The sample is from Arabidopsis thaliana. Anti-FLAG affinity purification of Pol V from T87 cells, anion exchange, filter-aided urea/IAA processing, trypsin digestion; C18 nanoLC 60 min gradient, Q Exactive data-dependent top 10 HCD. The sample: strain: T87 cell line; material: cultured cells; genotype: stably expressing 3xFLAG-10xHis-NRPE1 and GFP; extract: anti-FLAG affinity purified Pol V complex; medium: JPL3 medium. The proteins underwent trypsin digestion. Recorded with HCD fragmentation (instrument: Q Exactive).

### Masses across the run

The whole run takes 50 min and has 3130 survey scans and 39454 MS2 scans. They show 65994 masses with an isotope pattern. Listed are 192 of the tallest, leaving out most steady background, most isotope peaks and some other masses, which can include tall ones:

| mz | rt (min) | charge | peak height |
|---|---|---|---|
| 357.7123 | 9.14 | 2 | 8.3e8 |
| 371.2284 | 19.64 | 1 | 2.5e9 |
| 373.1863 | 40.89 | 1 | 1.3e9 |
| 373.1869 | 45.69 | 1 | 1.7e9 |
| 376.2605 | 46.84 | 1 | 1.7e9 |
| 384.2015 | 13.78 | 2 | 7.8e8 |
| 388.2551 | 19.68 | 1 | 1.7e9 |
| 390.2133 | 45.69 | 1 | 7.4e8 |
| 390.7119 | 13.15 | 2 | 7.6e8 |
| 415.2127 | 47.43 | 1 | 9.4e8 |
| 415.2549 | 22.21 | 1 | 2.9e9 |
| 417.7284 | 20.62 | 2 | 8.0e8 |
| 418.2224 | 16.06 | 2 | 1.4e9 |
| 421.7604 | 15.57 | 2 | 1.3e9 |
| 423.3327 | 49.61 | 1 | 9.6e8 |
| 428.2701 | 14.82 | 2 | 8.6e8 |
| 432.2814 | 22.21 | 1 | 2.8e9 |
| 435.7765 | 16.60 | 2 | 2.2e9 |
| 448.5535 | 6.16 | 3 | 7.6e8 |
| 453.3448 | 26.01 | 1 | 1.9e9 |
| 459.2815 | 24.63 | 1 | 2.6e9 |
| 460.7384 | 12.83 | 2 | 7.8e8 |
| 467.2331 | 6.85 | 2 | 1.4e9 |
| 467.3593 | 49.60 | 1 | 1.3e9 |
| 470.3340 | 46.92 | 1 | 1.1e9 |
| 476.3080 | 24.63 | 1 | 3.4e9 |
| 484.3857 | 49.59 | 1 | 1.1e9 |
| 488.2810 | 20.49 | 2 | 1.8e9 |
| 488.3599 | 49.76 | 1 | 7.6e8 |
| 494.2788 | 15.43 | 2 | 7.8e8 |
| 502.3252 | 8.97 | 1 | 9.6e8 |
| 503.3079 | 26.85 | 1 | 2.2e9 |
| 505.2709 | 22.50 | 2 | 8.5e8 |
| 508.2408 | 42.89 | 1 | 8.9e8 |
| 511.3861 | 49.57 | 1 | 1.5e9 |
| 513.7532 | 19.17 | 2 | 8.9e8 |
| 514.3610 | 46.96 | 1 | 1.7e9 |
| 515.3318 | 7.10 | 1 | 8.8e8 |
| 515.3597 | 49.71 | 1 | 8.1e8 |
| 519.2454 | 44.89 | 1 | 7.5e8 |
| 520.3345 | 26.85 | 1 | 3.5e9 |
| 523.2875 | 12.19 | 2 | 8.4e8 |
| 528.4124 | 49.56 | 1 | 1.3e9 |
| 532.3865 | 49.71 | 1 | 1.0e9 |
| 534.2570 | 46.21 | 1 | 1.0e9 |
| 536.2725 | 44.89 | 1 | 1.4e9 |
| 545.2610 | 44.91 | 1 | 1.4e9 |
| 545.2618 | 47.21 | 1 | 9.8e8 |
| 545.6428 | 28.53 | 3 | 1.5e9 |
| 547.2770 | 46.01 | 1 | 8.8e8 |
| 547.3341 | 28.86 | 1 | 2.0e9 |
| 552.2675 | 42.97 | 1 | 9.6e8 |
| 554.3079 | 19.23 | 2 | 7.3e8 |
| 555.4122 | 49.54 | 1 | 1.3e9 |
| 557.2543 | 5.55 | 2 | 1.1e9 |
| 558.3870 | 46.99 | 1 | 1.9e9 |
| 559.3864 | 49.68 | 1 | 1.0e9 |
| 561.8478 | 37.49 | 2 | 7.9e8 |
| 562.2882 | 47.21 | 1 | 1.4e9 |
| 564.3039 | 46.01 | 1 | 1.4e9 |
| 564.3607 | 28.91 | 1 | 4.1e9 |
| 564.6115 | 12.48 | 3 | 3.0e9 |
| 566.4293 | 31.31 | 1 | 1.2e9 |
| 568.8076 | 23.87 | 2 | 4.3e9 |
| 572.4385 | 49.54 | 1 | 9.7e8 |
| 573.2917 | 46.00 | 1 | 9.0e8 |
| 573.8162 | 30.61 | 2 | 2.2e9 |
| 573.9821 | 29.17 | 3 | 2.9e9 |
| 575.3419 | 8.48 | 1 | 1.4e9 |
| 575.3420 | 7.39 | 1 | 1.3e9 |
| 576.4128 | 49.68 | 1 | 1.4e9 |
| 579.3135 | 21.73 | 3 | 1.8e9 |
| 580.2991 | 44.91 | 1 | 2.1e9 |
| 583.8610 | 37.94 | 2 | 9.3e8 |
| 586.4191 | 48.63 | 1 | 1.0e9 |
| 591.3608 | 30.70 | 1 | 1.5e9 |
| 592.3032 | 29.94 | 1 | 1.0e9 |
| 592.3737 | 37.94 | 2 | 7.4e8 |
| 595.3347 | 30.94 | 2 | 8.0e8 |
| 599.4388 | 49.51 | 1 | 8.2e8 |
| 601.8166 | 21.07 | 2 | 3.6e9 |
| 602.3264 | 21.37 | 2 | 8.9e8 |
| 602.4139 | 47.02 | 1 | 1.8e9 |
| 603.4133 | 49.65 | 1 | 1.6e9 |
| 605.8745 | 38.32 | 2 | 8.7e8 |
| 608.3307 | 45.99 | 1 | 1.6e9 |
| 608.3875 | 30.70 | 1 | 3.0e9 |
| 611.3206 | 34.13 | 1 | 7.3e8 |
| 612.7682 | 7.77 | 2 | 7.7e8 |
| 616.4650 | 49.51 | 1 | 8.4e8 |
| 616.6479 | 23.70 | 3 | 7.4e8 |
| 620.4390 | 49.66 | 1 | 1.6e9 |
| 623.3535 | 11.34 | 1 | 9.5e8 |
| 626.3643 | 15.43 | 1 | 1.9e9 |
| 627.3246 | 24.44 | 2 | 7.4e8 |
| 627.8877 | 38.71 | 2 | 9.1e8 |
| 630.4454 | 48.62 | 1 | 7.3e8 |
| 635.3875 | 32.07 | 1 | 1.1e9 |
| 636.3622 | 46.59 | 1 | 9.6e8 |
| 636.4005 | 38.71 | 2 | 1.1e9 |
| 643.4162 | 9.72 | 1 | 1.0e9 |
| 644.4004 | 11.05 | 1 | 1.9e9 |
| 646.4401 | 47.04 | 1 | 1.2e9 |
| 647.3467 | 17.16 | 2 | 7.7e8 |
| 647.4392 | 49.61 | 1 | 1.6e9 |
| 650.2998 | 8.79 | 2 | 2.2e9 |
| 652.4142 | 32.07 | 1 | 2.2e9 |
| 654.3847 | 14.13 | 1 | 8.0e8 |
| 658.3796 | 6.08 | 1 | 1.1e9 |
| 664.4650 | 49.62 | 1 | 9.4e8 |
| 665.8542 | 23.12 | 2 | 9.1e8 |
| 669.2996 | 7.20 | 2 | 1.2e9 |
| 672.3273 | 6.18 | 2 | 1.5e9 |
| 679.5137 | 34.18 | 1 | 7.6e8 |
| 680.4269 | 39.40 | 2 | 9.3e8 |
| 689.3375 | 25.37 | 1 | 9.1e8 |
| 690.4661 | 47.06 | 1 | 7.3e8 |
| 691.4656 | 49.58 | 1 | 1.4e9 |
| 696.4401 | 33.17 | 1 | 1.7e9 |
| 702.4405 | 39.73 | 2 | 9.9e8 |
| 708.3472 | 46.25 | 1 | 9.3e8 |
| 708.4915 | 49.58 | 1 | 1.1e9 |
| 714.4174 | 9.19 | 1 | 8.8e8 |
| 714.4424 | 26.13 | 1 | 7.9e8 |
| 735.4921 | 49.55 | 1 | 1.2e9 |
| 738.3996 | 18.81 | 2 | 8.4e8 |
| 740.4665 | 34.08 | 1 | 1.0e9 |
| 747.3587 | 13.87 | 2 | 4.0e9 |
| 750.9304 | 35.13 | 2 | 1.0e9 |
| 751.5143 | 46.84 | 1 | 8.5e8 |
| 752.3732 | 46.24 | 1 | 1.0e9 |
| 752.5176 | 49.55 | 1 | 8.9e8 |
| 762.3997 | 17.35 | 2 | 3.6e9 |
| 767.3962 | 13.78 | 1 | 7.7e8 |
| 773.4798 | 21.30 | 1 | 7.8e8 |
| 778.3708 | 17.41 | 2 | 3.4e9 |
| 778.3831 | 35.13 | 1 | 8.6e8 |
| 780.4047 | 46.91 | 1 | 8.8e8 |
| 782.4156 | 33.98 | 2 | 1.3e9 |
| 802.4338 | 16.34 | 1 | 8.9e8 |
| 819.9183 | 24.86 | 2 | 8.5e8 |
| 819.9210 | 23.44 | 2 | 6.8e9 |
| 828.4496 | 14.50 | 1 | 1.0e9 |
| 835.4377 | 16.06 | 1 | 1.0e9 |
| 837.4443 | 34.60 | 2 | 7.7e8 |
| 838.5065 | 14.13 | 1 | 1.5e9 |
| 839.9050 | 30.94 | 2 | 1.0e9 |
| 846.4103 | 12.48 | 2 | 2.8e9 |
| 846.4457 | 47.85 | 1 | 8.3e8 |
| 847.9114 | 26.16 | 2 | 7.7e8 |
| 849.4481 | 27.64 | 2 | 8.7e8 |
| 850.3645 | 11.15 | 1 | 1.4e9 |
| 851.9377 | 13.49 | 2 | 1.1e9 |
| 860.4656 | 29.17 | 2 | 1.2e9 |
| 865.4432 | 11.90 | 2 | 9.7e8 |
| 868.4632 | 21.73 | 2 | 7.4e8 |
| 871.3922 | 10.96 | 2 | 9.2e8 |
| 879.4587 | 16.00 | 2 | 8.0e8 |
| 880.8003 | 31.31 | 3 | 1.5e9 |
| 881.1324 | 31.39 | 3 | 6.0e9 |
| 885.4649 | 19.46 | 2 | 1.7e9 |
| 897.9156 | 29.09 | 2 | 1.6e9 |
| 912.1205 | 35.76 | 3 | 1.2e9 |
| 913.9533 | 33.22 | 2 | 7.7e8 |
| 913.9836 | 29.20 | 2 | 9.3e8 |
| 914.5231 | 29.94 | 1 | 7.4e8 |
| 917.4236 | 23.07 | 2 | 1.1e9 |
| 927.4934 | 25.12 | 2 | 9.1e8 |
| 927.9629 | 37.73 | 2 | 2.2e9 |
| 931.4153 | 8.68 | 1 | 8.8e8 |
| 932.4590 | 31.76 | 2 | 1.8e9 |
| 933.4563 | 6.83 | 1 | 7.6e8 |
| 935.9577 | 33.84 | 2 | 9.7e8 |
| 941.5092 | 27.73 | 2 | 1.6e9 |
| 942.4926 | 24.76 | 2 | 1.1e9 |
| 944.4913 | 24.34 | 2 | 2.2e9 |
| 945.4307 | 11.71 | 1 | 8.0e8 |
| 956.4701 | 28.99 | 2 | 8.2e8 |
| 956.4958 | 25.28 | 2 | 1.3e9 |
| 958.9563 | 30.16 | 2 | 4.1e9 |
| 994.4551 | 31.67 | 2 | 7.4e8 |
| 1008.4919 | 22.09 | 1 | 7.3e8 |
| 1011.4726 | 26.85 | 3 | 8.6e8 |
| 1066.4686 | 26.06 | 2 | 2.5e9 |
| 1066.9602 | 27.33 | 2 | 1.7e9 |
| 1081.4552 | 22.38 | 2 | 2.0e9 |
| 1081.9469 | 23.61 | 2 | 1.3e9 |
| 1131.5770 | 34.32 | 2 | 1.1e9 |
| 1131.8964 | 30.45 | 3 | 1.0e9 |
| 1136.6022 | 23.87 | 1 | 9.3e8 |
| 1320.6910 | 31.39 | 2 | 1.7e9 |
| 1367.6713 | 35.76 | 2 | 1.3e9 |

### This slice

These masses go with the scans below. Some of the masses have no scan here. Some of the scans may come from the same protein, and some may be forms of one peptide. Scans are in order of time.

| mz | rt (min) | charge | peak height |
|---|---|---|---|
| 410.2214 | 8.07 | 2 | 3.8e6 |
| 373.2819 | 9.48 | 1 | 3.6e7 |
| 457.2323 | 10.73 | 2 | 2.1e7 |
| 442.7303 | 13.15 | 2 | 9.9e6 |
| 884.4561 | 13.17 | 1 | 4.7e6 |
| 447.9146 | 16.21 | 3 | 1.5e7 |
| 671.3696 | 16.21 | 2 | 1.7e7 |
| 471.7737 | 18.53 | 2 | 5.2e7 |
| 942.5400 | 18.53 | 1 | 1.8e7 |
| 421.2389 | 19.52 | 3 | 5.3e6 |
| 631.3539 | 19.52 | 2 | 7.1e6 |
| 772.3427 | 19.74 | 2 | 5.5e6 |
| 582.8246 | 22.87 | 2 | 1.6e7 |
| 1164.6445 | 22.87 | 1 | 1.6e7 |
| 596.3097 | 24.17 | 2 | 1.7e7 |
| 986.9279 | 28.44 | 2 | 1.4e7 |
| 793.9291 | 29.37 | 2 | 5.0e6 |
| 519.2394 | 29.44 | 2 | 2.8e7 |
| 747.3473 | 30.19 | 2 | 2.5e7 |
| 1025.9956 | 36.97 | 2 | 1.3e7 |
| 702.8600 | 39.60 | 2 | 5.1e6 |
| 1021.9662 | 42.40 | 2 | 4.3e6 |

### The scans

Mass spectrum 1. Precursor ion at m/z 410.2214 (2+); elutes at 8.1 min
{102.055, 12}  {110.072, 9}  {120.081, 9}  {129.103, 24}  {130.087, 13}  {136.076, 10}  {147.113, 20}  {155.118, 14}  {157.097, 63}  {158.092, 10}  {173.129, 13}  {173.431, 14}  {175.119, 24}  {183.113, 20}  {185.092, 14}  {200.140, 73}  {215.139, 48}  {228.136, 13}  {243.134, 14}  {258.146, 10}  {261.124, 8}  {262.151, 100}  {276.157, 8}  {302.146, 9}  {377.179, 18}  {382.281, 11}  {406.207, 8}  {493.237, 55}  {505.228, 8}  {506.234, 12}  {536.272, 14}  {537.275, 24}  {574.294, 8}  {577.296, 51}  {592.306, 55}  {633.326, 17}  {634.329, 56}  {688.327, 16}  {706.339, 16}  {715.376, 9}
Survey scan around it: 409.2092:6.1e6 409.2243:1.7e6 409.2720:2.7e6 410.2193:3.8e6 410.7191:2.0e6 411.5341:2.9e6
Likeliest peptide: NLVSSSGR
Confidence: 99%
Peaks accounted for:
158.092 y1-NH3
175.119 y1
200.140 a2
228.136 b2
302.146 y3-NH3
406.207 y4
493.237 y5
574.294 y6-H2O
592.306 y6

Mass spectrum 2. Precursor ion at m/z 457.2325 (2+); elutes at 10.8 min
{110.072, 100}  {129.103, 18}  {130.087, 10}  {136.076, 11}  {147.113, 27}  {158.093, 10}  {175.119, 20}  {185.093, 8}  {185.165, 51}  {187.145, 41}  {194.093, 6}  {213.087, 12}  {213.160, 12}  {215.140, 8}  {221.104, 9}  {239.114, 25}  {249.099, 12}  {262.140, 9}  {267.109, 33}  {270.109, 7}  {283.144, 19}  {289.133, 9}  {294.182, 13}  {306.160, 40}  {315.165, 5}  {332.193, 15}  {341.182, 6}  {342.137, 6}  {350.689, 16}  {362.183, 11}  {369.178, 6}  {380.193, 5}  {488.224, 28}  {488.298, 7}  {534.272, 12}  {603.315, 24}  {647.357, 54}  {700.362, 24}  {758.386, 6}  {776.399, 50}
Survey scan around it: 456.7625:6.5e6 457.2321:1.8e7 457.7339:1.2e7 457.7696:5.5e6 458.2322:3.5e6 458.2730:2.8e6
Likeliest peptide: HELVEMR
Confidence: 99%
Peaks accounted for:
110.072 imm. H
158.093 y1-NH3
175.119 y1
185.165 internal-LV-CO
213.160 internal-LV
239.114 a2
249.099 b2-H2O
267.109 b2
289.133 y2-NH3
306.160 y2
362.183 b3-H2O
380.193 b3
534.272 y4
647.357 y5
758.386 y6-H2O
776.399 y6

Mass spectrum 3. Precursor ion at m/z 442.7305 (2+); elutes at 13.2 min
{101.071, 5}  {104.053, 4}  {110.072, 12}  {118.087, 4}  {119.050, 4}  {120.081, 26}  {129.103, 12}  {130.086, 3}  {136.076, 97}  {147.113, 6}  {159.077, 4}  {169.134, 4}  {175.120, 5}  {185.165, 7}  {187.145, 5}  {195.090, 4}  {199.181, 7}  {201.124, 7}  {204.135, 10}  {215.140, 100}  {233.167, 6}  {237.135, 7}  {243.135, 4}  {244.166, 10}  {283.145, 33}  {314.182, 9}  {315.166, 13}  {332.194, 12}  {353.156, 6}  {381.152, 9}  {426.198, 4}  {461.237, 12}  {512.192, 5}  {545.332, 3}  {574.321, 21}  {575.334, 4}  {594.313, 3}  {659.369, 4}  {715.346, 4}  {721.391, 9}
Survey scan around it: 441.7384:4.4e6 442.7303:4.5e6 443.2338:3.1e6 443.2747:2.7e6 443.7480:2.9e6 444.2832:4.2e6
Likeliest peptide: YFIEQGK
Confidence: 99%
Peaks accounted for:
101.071 imm. Q
120.081 imm. F
129.103 y1-H2O
130.086 y1-NH3
136.076 imm. Y
147.113 y1
204.135 y2
215.140 internal-IE-CO
243.135 internal-IE
283.145 a2
314.182 y3-H2O
315.166 y3-NH3
332.194 y3
461.237 y4
574.321 y5
721.391 y6

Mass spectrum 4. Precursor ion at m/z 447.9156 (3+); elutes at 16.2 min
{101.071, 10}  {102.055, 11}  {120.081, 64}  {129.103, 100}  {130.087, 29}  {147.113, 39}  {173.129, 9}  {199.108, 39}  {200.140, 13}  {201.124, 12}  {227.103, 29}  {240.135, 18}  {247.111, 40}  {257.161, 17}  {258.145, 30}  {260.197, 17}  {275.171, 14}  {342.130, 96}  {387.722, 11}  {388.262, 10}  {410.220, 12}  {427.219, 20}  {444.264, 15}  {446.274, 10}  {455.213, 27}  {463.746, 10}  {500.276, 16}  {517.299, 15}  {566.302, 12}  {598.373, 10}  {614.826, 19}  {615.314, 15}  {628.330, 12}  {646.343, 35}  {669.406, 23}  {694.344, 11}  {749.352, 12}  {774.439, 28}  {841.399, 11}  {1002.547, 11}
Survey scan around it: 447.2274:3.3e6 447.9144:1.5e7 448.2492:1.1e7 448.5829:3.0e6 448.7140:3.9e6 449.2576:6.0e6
Likeliest peptide: LPEDIKEEIQK
Confidence: 99%
Peaks accounted for:
101.071 imm. Q
102.055 imm. E
129.103 y1-H2O
130.087 y1-NH3
147.113 y1
257.161 y2-H2O
258.145 y2-NH3
275.171 y2
342.130 internal-PED
387.722 y6 2+
410.220 y10 3+
427.219 a4
444.264 y7 2+
455.213 b4
500.276 y4-NH3
517.299 y4
566.302 y9 2+
614.826 y10 2+
628.330 y5-H2O
646.343 y5
774.439 y6
1002.547 y8

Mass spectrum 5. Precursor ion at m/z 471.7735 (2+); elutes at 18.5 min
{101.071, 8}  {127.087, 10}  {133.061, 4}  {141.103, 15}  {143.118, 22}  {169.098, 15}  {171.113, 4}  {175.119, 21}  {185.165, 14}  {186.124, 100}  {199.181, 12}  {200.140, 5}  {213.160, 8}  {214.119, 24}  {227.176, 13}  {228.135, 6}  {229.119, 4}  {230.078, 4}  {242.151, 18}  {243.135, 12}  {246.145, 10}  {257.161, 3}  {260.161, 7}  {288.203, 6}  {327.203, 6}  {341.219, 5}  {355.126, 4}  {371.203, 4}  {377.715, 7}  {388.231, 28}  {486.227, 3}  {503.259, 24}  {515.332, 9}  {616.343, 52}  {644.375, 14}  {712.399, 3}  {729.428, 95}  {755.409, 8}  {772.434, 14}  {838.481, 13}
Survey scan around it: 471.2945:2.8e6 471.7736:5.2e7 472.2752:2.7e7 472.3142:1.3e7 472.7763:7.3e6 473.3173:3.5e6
Likeliest peptide: NVLLDNVR
Confidence: 99%
Peaks accounted for:
175.119 y1
185.165 internal-VL-CO
186.124 a2
199.181 internal-LL-CO
213.160 internal-VL
214.119 b2
227.176 internal-LL
229.119 internal-LD
230.078 internal-DN
257.161 y2-NH3
327.203 b3
371.203 y3-NH3
388.231 y3
503.259 y4
616.343 y5
712.399 y6-NH3
729.428 y6

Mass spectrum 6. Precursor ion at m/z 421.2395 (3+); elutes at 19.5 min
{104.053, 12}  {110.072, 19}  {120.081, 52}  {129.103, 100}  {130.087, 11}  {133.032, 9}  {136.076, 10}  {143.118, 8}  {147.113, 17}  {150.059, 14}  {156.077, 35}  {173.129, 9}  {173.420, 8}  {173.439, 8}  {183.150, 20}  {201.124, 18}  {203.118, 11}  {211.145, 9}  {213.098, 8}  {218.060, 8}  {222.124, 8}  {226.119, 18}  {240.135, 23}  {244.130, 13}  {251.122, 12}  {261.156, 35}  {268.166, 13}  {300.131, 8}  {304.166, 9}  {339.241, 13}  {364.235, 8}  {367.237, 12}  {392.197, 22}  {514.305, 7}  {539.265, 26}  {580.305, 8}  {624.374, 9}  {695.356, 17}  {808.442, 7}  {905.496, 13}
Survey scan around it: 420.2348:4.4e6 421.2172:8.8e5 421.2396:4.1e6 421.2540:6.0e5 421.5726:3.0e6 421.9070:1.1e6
Likeliest peptide: VEKPLGVFMNK
Confidence: 99%
Peaks accounted for:
104.053 imm. M
120.081 imm. F
129.103 y1-H2O
130.087 y1-NH3
147.113 y1
201.124 a2
244.130 y2-NH3
261.156 y2
268.166 internal-PLG
304.166 internal-GVF
339.241 internal-KPL
367.237 internal-PLGV
392.197 y3
514.305 internal-PLGVF
539.265 y4
624.374 b6
695.356 y6
808.442 y7
905.496 y8

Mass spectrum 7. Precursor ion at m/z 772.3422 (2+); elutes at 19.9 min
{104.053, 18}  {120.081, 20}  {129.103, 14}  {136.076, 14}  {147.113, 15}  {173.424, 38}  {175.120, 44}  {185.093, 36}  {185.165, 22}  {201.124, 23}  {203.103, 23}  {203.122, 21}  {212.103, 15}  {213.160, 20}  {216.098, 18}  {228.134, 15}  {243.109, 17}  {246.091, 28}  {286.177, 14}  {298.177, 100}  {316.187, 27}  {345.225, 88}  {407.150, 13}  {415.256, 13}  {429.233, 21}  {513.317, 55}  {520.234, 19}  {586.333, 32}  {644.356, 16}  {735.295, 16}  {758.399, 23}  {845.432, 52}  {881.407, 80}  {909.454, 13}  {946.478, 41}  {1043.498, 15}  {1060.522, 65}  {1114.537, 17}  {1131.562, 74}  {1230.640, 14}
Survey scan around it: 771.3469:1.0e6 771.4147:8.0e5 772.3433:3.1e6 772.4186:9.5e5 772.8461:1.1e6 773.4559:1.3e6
Likeliest peptide: MNTSTGAPPDYFDK
Confidence: 60%
Peaks accounted for:
104.053 imm. M
120.081 imm. F
129.103 y1-H2O
136.076 imm. Y
147.113 y1
246.091 b2
881.407 y7

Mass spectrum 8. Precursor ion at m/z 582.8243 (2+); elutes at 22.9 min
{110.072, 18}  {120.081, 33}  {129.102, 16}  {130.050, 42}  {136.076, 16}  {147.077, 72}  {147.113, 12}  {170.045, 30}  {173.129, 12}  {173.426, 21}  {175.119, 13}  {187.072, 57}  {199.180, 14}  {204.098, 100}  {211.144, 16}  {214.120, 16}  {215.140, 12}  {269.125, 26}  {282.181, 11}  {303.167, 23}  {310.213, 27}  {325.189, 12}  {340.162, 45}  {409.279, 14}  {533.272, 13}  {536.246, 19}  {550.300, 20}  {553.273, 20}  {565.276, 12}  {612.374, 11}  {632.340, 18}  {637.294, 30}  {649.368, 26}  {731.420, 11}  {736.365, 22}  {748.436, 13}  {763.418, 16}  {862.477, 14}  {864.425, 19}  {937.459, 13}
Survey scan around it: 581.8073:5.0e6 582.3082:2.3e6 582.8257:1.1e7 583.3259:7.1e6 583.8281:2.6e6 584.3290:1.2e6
Likeliest peptide: VNPGNAPLVVGQ
Confidence: 99%
Peaks accounted for:
130.050 y1-NH3
147.077 y1
187.072 y2-NH3
204.098 y2
211.144 internal-PL
214.120 b2
269.125 internal-NPG
282.181 internal-APL
303.167 y3
310.213 internal-PLV
340.162 internal-PGNA
409.279 internal-PLVV
536.246 b6-NH3
550.300 internal-PGNAPL
553.273 b6
612.374 y6
763.418 b8
862.477 b9

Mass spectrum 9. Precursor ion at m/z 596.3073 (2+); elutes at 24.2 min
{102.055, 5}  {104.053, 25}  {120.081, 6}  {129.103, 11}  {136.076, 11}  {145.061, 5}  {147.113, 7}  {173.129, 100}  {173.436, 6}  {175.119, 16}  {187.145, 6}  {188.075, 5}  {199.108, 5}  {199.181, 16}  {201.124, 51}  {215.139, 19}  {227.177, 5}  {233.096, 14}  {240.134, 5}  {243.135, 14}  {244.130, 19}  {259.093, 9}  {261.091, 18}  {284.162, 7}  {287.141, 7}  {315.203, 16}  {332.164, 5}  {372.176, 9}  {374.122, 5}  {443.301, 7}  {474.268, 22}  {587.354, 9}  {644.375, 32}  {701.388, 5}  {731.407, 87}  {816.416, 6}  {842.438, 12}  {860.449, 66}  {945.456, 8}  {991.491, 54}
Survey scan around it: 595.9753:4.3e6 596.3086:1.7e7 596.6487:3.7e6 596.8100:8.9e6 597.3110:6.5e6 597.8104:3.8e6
Likeliest peptide: SLMESGLGLER
Confidence: 99%
Peaks accounted for:
102.055 imm. E
104.053 imm. M
145.061 internal-SG
173.129 a2
175.119 y1
201.124 b2
215.139 internal-LE-CO
233.096 internal-ME-CO
243.135 internal-LE
261.091 internal-ME
332.164 b3
474.268 y4
587.354 y5
644.375 y6
731.407 y7
842.438 y8-H2O
860.449 y8
991.491 y9

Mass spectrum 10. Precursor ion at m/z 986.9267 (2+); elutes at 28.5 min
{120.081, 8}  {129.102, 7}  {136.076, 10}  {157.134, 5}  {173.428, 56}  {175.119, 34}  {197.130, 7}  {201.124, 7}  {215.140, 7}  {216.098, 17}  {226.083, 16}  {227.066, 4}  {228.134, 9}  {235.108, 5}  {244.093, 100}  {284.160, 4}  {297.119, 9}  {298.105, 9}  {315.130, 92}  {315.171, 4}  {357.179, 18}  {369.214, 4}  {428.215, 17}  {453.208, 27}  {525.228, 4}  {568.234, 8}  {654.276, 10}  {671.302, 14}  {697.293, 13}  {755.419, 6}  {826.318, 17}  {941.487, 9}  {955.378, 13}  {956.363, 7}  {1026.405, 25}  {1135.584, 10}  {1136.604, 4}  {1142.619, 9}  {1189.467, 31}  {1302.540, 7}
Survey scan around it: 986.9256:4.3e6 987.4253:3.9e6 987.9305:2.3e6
Likeliest peptide: NEALNEIYAEEEDYDR
Confidence: 99%
Peaks accounted for:
136.076 imm. Y
175.119 y1
216.098 a2
226.083 b2-H2O
227.066 b2-NH3
228.134 internal-LN
235.108 internal-YA
244.093 b2
297.119 b3-H2O
298.105 b3-NH3
315.130 b3
357.179 internal-LNE
428.215 b4
453.208 y3
525.228 b5-NH3
568.234 y4
654.276 b6-NH3
671.302 b6
826.318 y6
955.378 y7
1026.405 y8
1189.467 y9
1302.540 y10

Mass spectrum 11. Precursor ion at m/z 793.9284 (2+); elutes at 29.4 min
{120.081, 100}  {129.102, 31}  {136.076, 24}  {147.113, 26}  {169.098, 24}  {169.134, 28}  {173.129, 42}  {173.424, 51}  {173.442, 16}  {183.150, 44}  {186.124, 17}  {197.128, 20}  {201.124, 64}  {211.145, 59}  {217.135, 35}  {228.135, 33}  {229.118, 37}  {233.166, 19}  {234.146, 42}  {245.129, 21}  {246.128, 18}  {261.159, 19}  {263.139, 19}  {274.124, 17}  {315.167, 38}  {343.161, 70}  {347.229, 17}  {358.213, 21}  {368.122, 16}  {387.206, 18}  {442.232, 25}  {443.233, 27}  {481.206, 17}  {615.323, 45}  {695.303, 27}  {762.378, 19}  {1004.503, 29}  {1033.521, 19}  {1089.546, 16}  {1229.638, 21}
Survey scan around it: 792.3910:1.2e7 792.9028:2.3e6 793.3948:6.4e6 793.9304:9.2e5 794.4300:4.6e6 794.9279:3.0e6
Likeliest peptide: LPFPVNSNEEIISK
Confidence: 90%
Peaks accounted for:
120.081 imm. F
129.102 y1-H2O
147.113 y1
183.150 a2
211.145 b2
234.146 y2
347.229 y3
358.213 b3
615.323 y11 2+
1033.521 y9
1229.638 y11

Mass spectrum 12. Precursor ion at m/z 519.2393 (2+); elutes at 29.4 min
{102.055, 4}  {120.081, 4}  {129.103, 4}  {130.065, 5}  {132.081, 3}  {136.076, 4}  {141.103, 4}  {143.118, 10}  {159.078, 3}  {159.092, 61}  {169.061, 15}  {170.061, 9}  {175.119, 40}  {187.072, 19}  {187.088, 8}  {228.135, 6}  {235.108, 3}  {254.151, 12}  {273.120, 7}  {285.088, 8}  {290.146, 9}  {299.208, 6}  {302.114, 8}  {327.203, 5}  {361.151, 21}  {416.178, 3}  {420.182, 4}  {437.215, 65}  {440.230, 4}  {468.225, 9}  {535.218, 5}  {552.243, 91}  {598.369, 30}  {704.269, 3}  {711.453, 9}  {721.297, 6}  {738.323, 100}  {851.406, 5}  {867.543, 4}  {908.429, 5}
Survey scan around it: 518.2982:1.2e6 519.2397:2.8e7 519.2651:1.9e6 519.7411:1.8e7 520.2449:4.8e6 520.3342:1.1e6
Likeliest peptide: EGIWDFDR
Confidence: 99%
Peaks accounted for:
102.055 a1
120.081 imm. F
159.078 a2
159.092 imm. W
169.061 b2-H2O
175.119 y1
187.072 b2
273.120 y2-NH3
290.146 y2
302.114 internal-WD
361.151 y5-NH3 2+
437.215 y3
468.225 b4-H2O
535.218 y4-NH3
552.243 y4
721.297 y5-NH3
738.323 y5
851.406 y6
908.429 y7

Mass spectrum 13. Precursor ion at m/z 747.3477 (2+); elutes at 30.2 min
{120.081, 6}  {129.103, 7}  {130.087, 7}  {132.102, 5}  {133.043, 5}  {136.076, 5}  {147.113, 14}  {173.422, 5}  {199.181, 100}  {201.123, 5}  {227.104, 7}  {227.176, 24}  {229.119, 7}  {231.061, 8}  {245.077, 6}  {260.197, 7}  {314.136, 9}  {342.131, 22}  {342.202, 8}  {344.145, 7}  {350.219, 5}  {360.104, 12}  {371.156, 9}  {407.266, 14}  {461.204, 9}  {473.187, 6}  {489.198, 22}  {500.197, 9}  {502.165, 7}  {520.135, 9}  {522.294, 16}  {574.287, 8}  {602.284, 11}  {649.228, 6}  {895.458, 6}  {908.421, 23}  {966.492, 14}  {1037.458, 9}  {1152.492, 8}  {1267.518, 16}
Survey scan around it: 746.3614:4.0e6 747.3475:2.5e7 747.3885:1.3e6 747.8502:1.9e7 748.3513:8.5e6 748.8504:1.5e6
Likeliest peptide: LLDDEC(cam)PEDFIK
Confidence: 99%
Peaks accounted for:
120.081 imm. F
129.103 y1-H2O
130.087 y1-NH3
133.043 imm. C(cam)
147.113 y1
199.181 a2
201.123 internal-LD-CO
227.104 internal-PE
227.176 b2
229.119 internal-LD
231.061 internal-DD
245.077 internal-DE
260.197 y2
342.131 internal-PED
342.202 b3
344.145 internal-LDD
360.104 internal-DDE
407.266 y3
473.187 internal-LDDE
489.198 internal-PEDF
520.135 internal-DDEC(cam)
522.294 y4
602.284 internal-PEDFI
908.421 y7
1037.458 y8
1152.492 y9
1267.518 y10

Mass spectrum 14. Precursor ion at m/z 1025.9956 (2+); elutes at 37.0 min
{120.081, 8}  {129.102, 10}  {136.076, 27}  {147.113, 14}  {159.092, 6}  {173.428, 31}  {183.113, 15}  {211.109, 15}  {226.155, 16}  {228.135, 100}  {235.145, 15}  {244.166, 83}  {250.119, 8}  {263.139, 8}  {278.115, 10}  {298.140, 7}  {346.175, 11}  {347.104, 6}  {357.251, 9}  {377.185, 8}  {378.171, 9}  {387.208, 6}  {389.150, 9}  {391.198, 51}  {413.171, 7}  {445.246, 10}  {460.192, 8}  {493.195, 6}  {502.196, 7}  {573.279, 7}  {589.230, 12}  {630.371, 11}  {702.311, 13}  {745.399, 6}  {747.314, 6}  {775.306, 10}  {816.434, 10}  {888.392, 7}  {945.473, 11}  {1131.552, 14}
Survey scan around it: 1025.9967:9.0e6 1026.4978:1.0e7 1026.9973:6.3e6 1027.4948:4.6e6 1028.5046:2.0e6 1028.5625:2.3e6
Likeliest peptide: LNYVDDSIWEADC(cam)LIPK
Confidence: 99%
Peaks accounted for:
129.102 y1-H2O
136.076 imm. Y
147.113 y1
159.092 imm. W
211.109 b2-NH3
226.155 y2-H2O
228.135 b2
235.145 internal-YV-CO
244.166 y2
250.119 internal-NY-CO
263.139 internal-YV
278.115 internal-NY
347.104 internal-ADC(cam)
357.251 y3
377.185 internal-NYV
387.208 internal-C(cam)LI
389.150 internal-DC(cam)L
391.198 b3
493.195 internal-YVDD
502.196 internal-WEAD
630.371 y5
702.311 b6-H2O
745.399 y6
816.434 y7
945.473 y8
1131.552 y9

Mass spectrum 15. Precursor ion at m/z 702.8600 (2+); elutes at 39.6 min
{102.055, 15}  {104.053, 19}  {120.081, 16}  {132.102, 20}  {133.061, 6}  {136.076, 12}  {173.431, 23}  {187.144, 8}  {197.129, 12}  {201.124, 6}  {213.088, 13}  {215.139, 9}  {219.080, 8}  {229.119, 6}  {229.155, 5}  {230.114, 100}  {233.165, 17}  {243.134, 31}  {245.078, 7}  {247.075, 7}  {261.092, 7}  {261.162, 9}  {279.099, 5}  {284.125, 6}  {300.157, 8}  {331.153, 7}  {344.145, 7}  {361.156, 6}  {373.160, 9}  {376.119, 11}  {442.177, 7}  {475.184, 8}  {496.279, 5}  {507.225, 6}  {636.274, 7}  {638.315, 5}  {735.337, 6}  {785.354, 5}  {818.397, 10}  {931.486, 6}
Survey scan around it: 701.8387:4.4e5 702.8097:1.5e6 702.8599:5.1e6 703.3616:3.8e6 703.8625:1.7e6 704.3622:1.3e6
Likeliest peptide: LGEIEEFILMPN
Confidence: 99%
Peaks accounted for:
102.055 imm. E
104.053 imm. M
120.081 imm. F
133.061 y1
213.088 y2-NH3
230.114 y2
300.157 b3
361.156 y3
818.397 b7
931.486 b8

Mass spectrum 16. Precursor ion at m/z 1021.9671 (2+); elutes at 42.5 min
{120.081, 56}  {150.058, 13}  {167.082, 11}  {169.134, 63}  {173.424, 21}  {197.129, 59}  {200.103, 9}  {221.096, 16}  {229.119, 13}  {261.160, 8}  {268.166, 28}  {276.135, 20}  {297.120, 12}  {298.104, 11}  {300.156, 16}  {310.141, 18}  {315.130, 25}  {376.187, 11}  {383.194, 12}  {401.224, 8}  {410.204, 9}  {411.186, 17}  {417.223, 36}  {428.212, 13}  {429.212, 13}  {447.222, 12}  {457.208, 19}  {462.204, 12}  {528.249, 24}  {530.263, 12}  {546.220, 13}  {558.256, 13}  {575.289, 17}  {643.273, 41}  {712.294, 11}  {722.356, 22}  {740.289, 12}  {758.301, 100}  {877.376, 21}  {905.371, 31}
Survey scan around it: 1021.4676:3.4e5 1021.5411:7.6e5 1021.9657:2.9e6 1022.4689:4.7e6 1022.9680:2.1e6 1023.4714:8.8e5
Likeliest peptide: QADLFFPPDFADDFPVAM
Confidence: 90%
Peaks accounted for:
120.081 imm. F
150.058 y1
200.103 b2
221.096 y2
268.166 internal-PVA
297.120 b3-H2O
298.104 b3-NH3
300.156 internal-ADL
310.141 internal-PPD
315.130 b3
376.187 internal-DLF
410.204 b4-H2O
411.186 b4-NH3
417.223 y4
428.212 b4
447.222 internal-ADLF
457.208 internal-FPPD
528.249 internal-PPDFA
546.220 internal-PDFAD
558.256 b5-NH3
575.289 b5
643.273 internal-PPDFAD
722.356 b6

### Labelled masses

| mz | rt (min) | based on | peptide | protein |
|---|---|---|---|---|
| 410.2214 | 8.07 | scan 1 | NLVSSSGR | DPE2 |
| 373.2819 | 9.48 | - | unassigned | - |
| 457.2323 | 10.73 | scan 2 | HELVEMR | CHC1 (or a close relative) |
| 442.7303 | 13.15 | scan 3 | YFIEQGK | CHC1 (or a close relative) |
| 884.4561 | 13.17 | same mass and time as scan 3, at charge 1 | YFIEQGK | CHC1 (or a close relative) |
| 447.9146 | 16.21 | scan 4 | LPEDIKEEIQK | DPE2 |
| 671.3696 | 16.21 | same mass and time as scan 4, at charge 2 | LPEDIKEEIQK | DPE2 |
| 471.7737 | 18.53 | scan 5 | NVLLDNVR | CHC1 (or a close relative) |
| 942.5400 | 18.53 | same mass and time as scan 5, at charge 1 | NVLLDNVR | CHC1 (or a close relative) |
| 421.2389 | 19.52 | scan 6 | VEKPLGVFMNK | DPE2 |
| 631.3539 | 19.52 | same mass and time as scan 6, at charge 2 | VEKPLGVFMNK | DPE2 |
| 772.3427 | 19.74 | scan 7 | MNTSTGAPPDYFDK (uncertain) | DPE2, if the peptide is right |
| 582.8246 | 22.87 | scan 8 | VNPGNAPLVVGQ | CHC1 (or a close relative) |
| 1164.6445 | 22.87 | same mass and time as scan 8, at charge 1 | VNPGNAPLVVGQ | CHC1 (or a close relative) |
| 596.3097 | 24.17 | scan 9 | SLMESGLGLER | CHC1 (or a close relative) |
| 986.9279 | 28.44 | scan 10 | NEALNEIYAEEEDYDR | CHC1 |
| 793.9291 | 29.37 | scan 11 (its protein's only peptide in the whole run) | LPFPVNSNEEIISK | LCD (rests on one peptide) |
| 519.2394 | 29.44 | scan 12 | EGIWDFDR | DPE2 |
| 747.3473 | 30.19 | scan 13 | LLDDEC(cam)PEDFIK | CHC1 (or a close relative) |
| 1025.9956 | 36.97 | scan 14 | LNYVDDSIWEADC(cam)LIPK | DPE2 |
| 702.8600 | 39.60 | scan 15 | LGEIEEFILMPN | CHC1 (or a close relative) |
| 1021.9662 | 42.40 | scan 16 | QADLFFPPDFADDFPVAM | CHC1 (or a close relative) |

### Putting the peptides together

- Scans 1, 4, 6, 12 and 14: 5 peptides of 4-alpha-glucanotransferase DPE2 (DPE2, Q8RXD9). These scans cover residues 146-156, 200-216, 351-361, 600-607 and 920-927 of its 955 residues. Scan 7 may belong here too.
- Scans 2, 3, 5, 8, 9, 10, 13, 15 and 16: 9 peptides of Clathrin heavy chain 1 (CHC1, Q0WNJ6). These scans cover residues 260-277, 821-844, 1097-1104, 1197-1208, 1315-1325, 1478-1493, 1516-1522 and 1570-1576 of its 1705 residues. 8 of the peptides could also come from a close relative.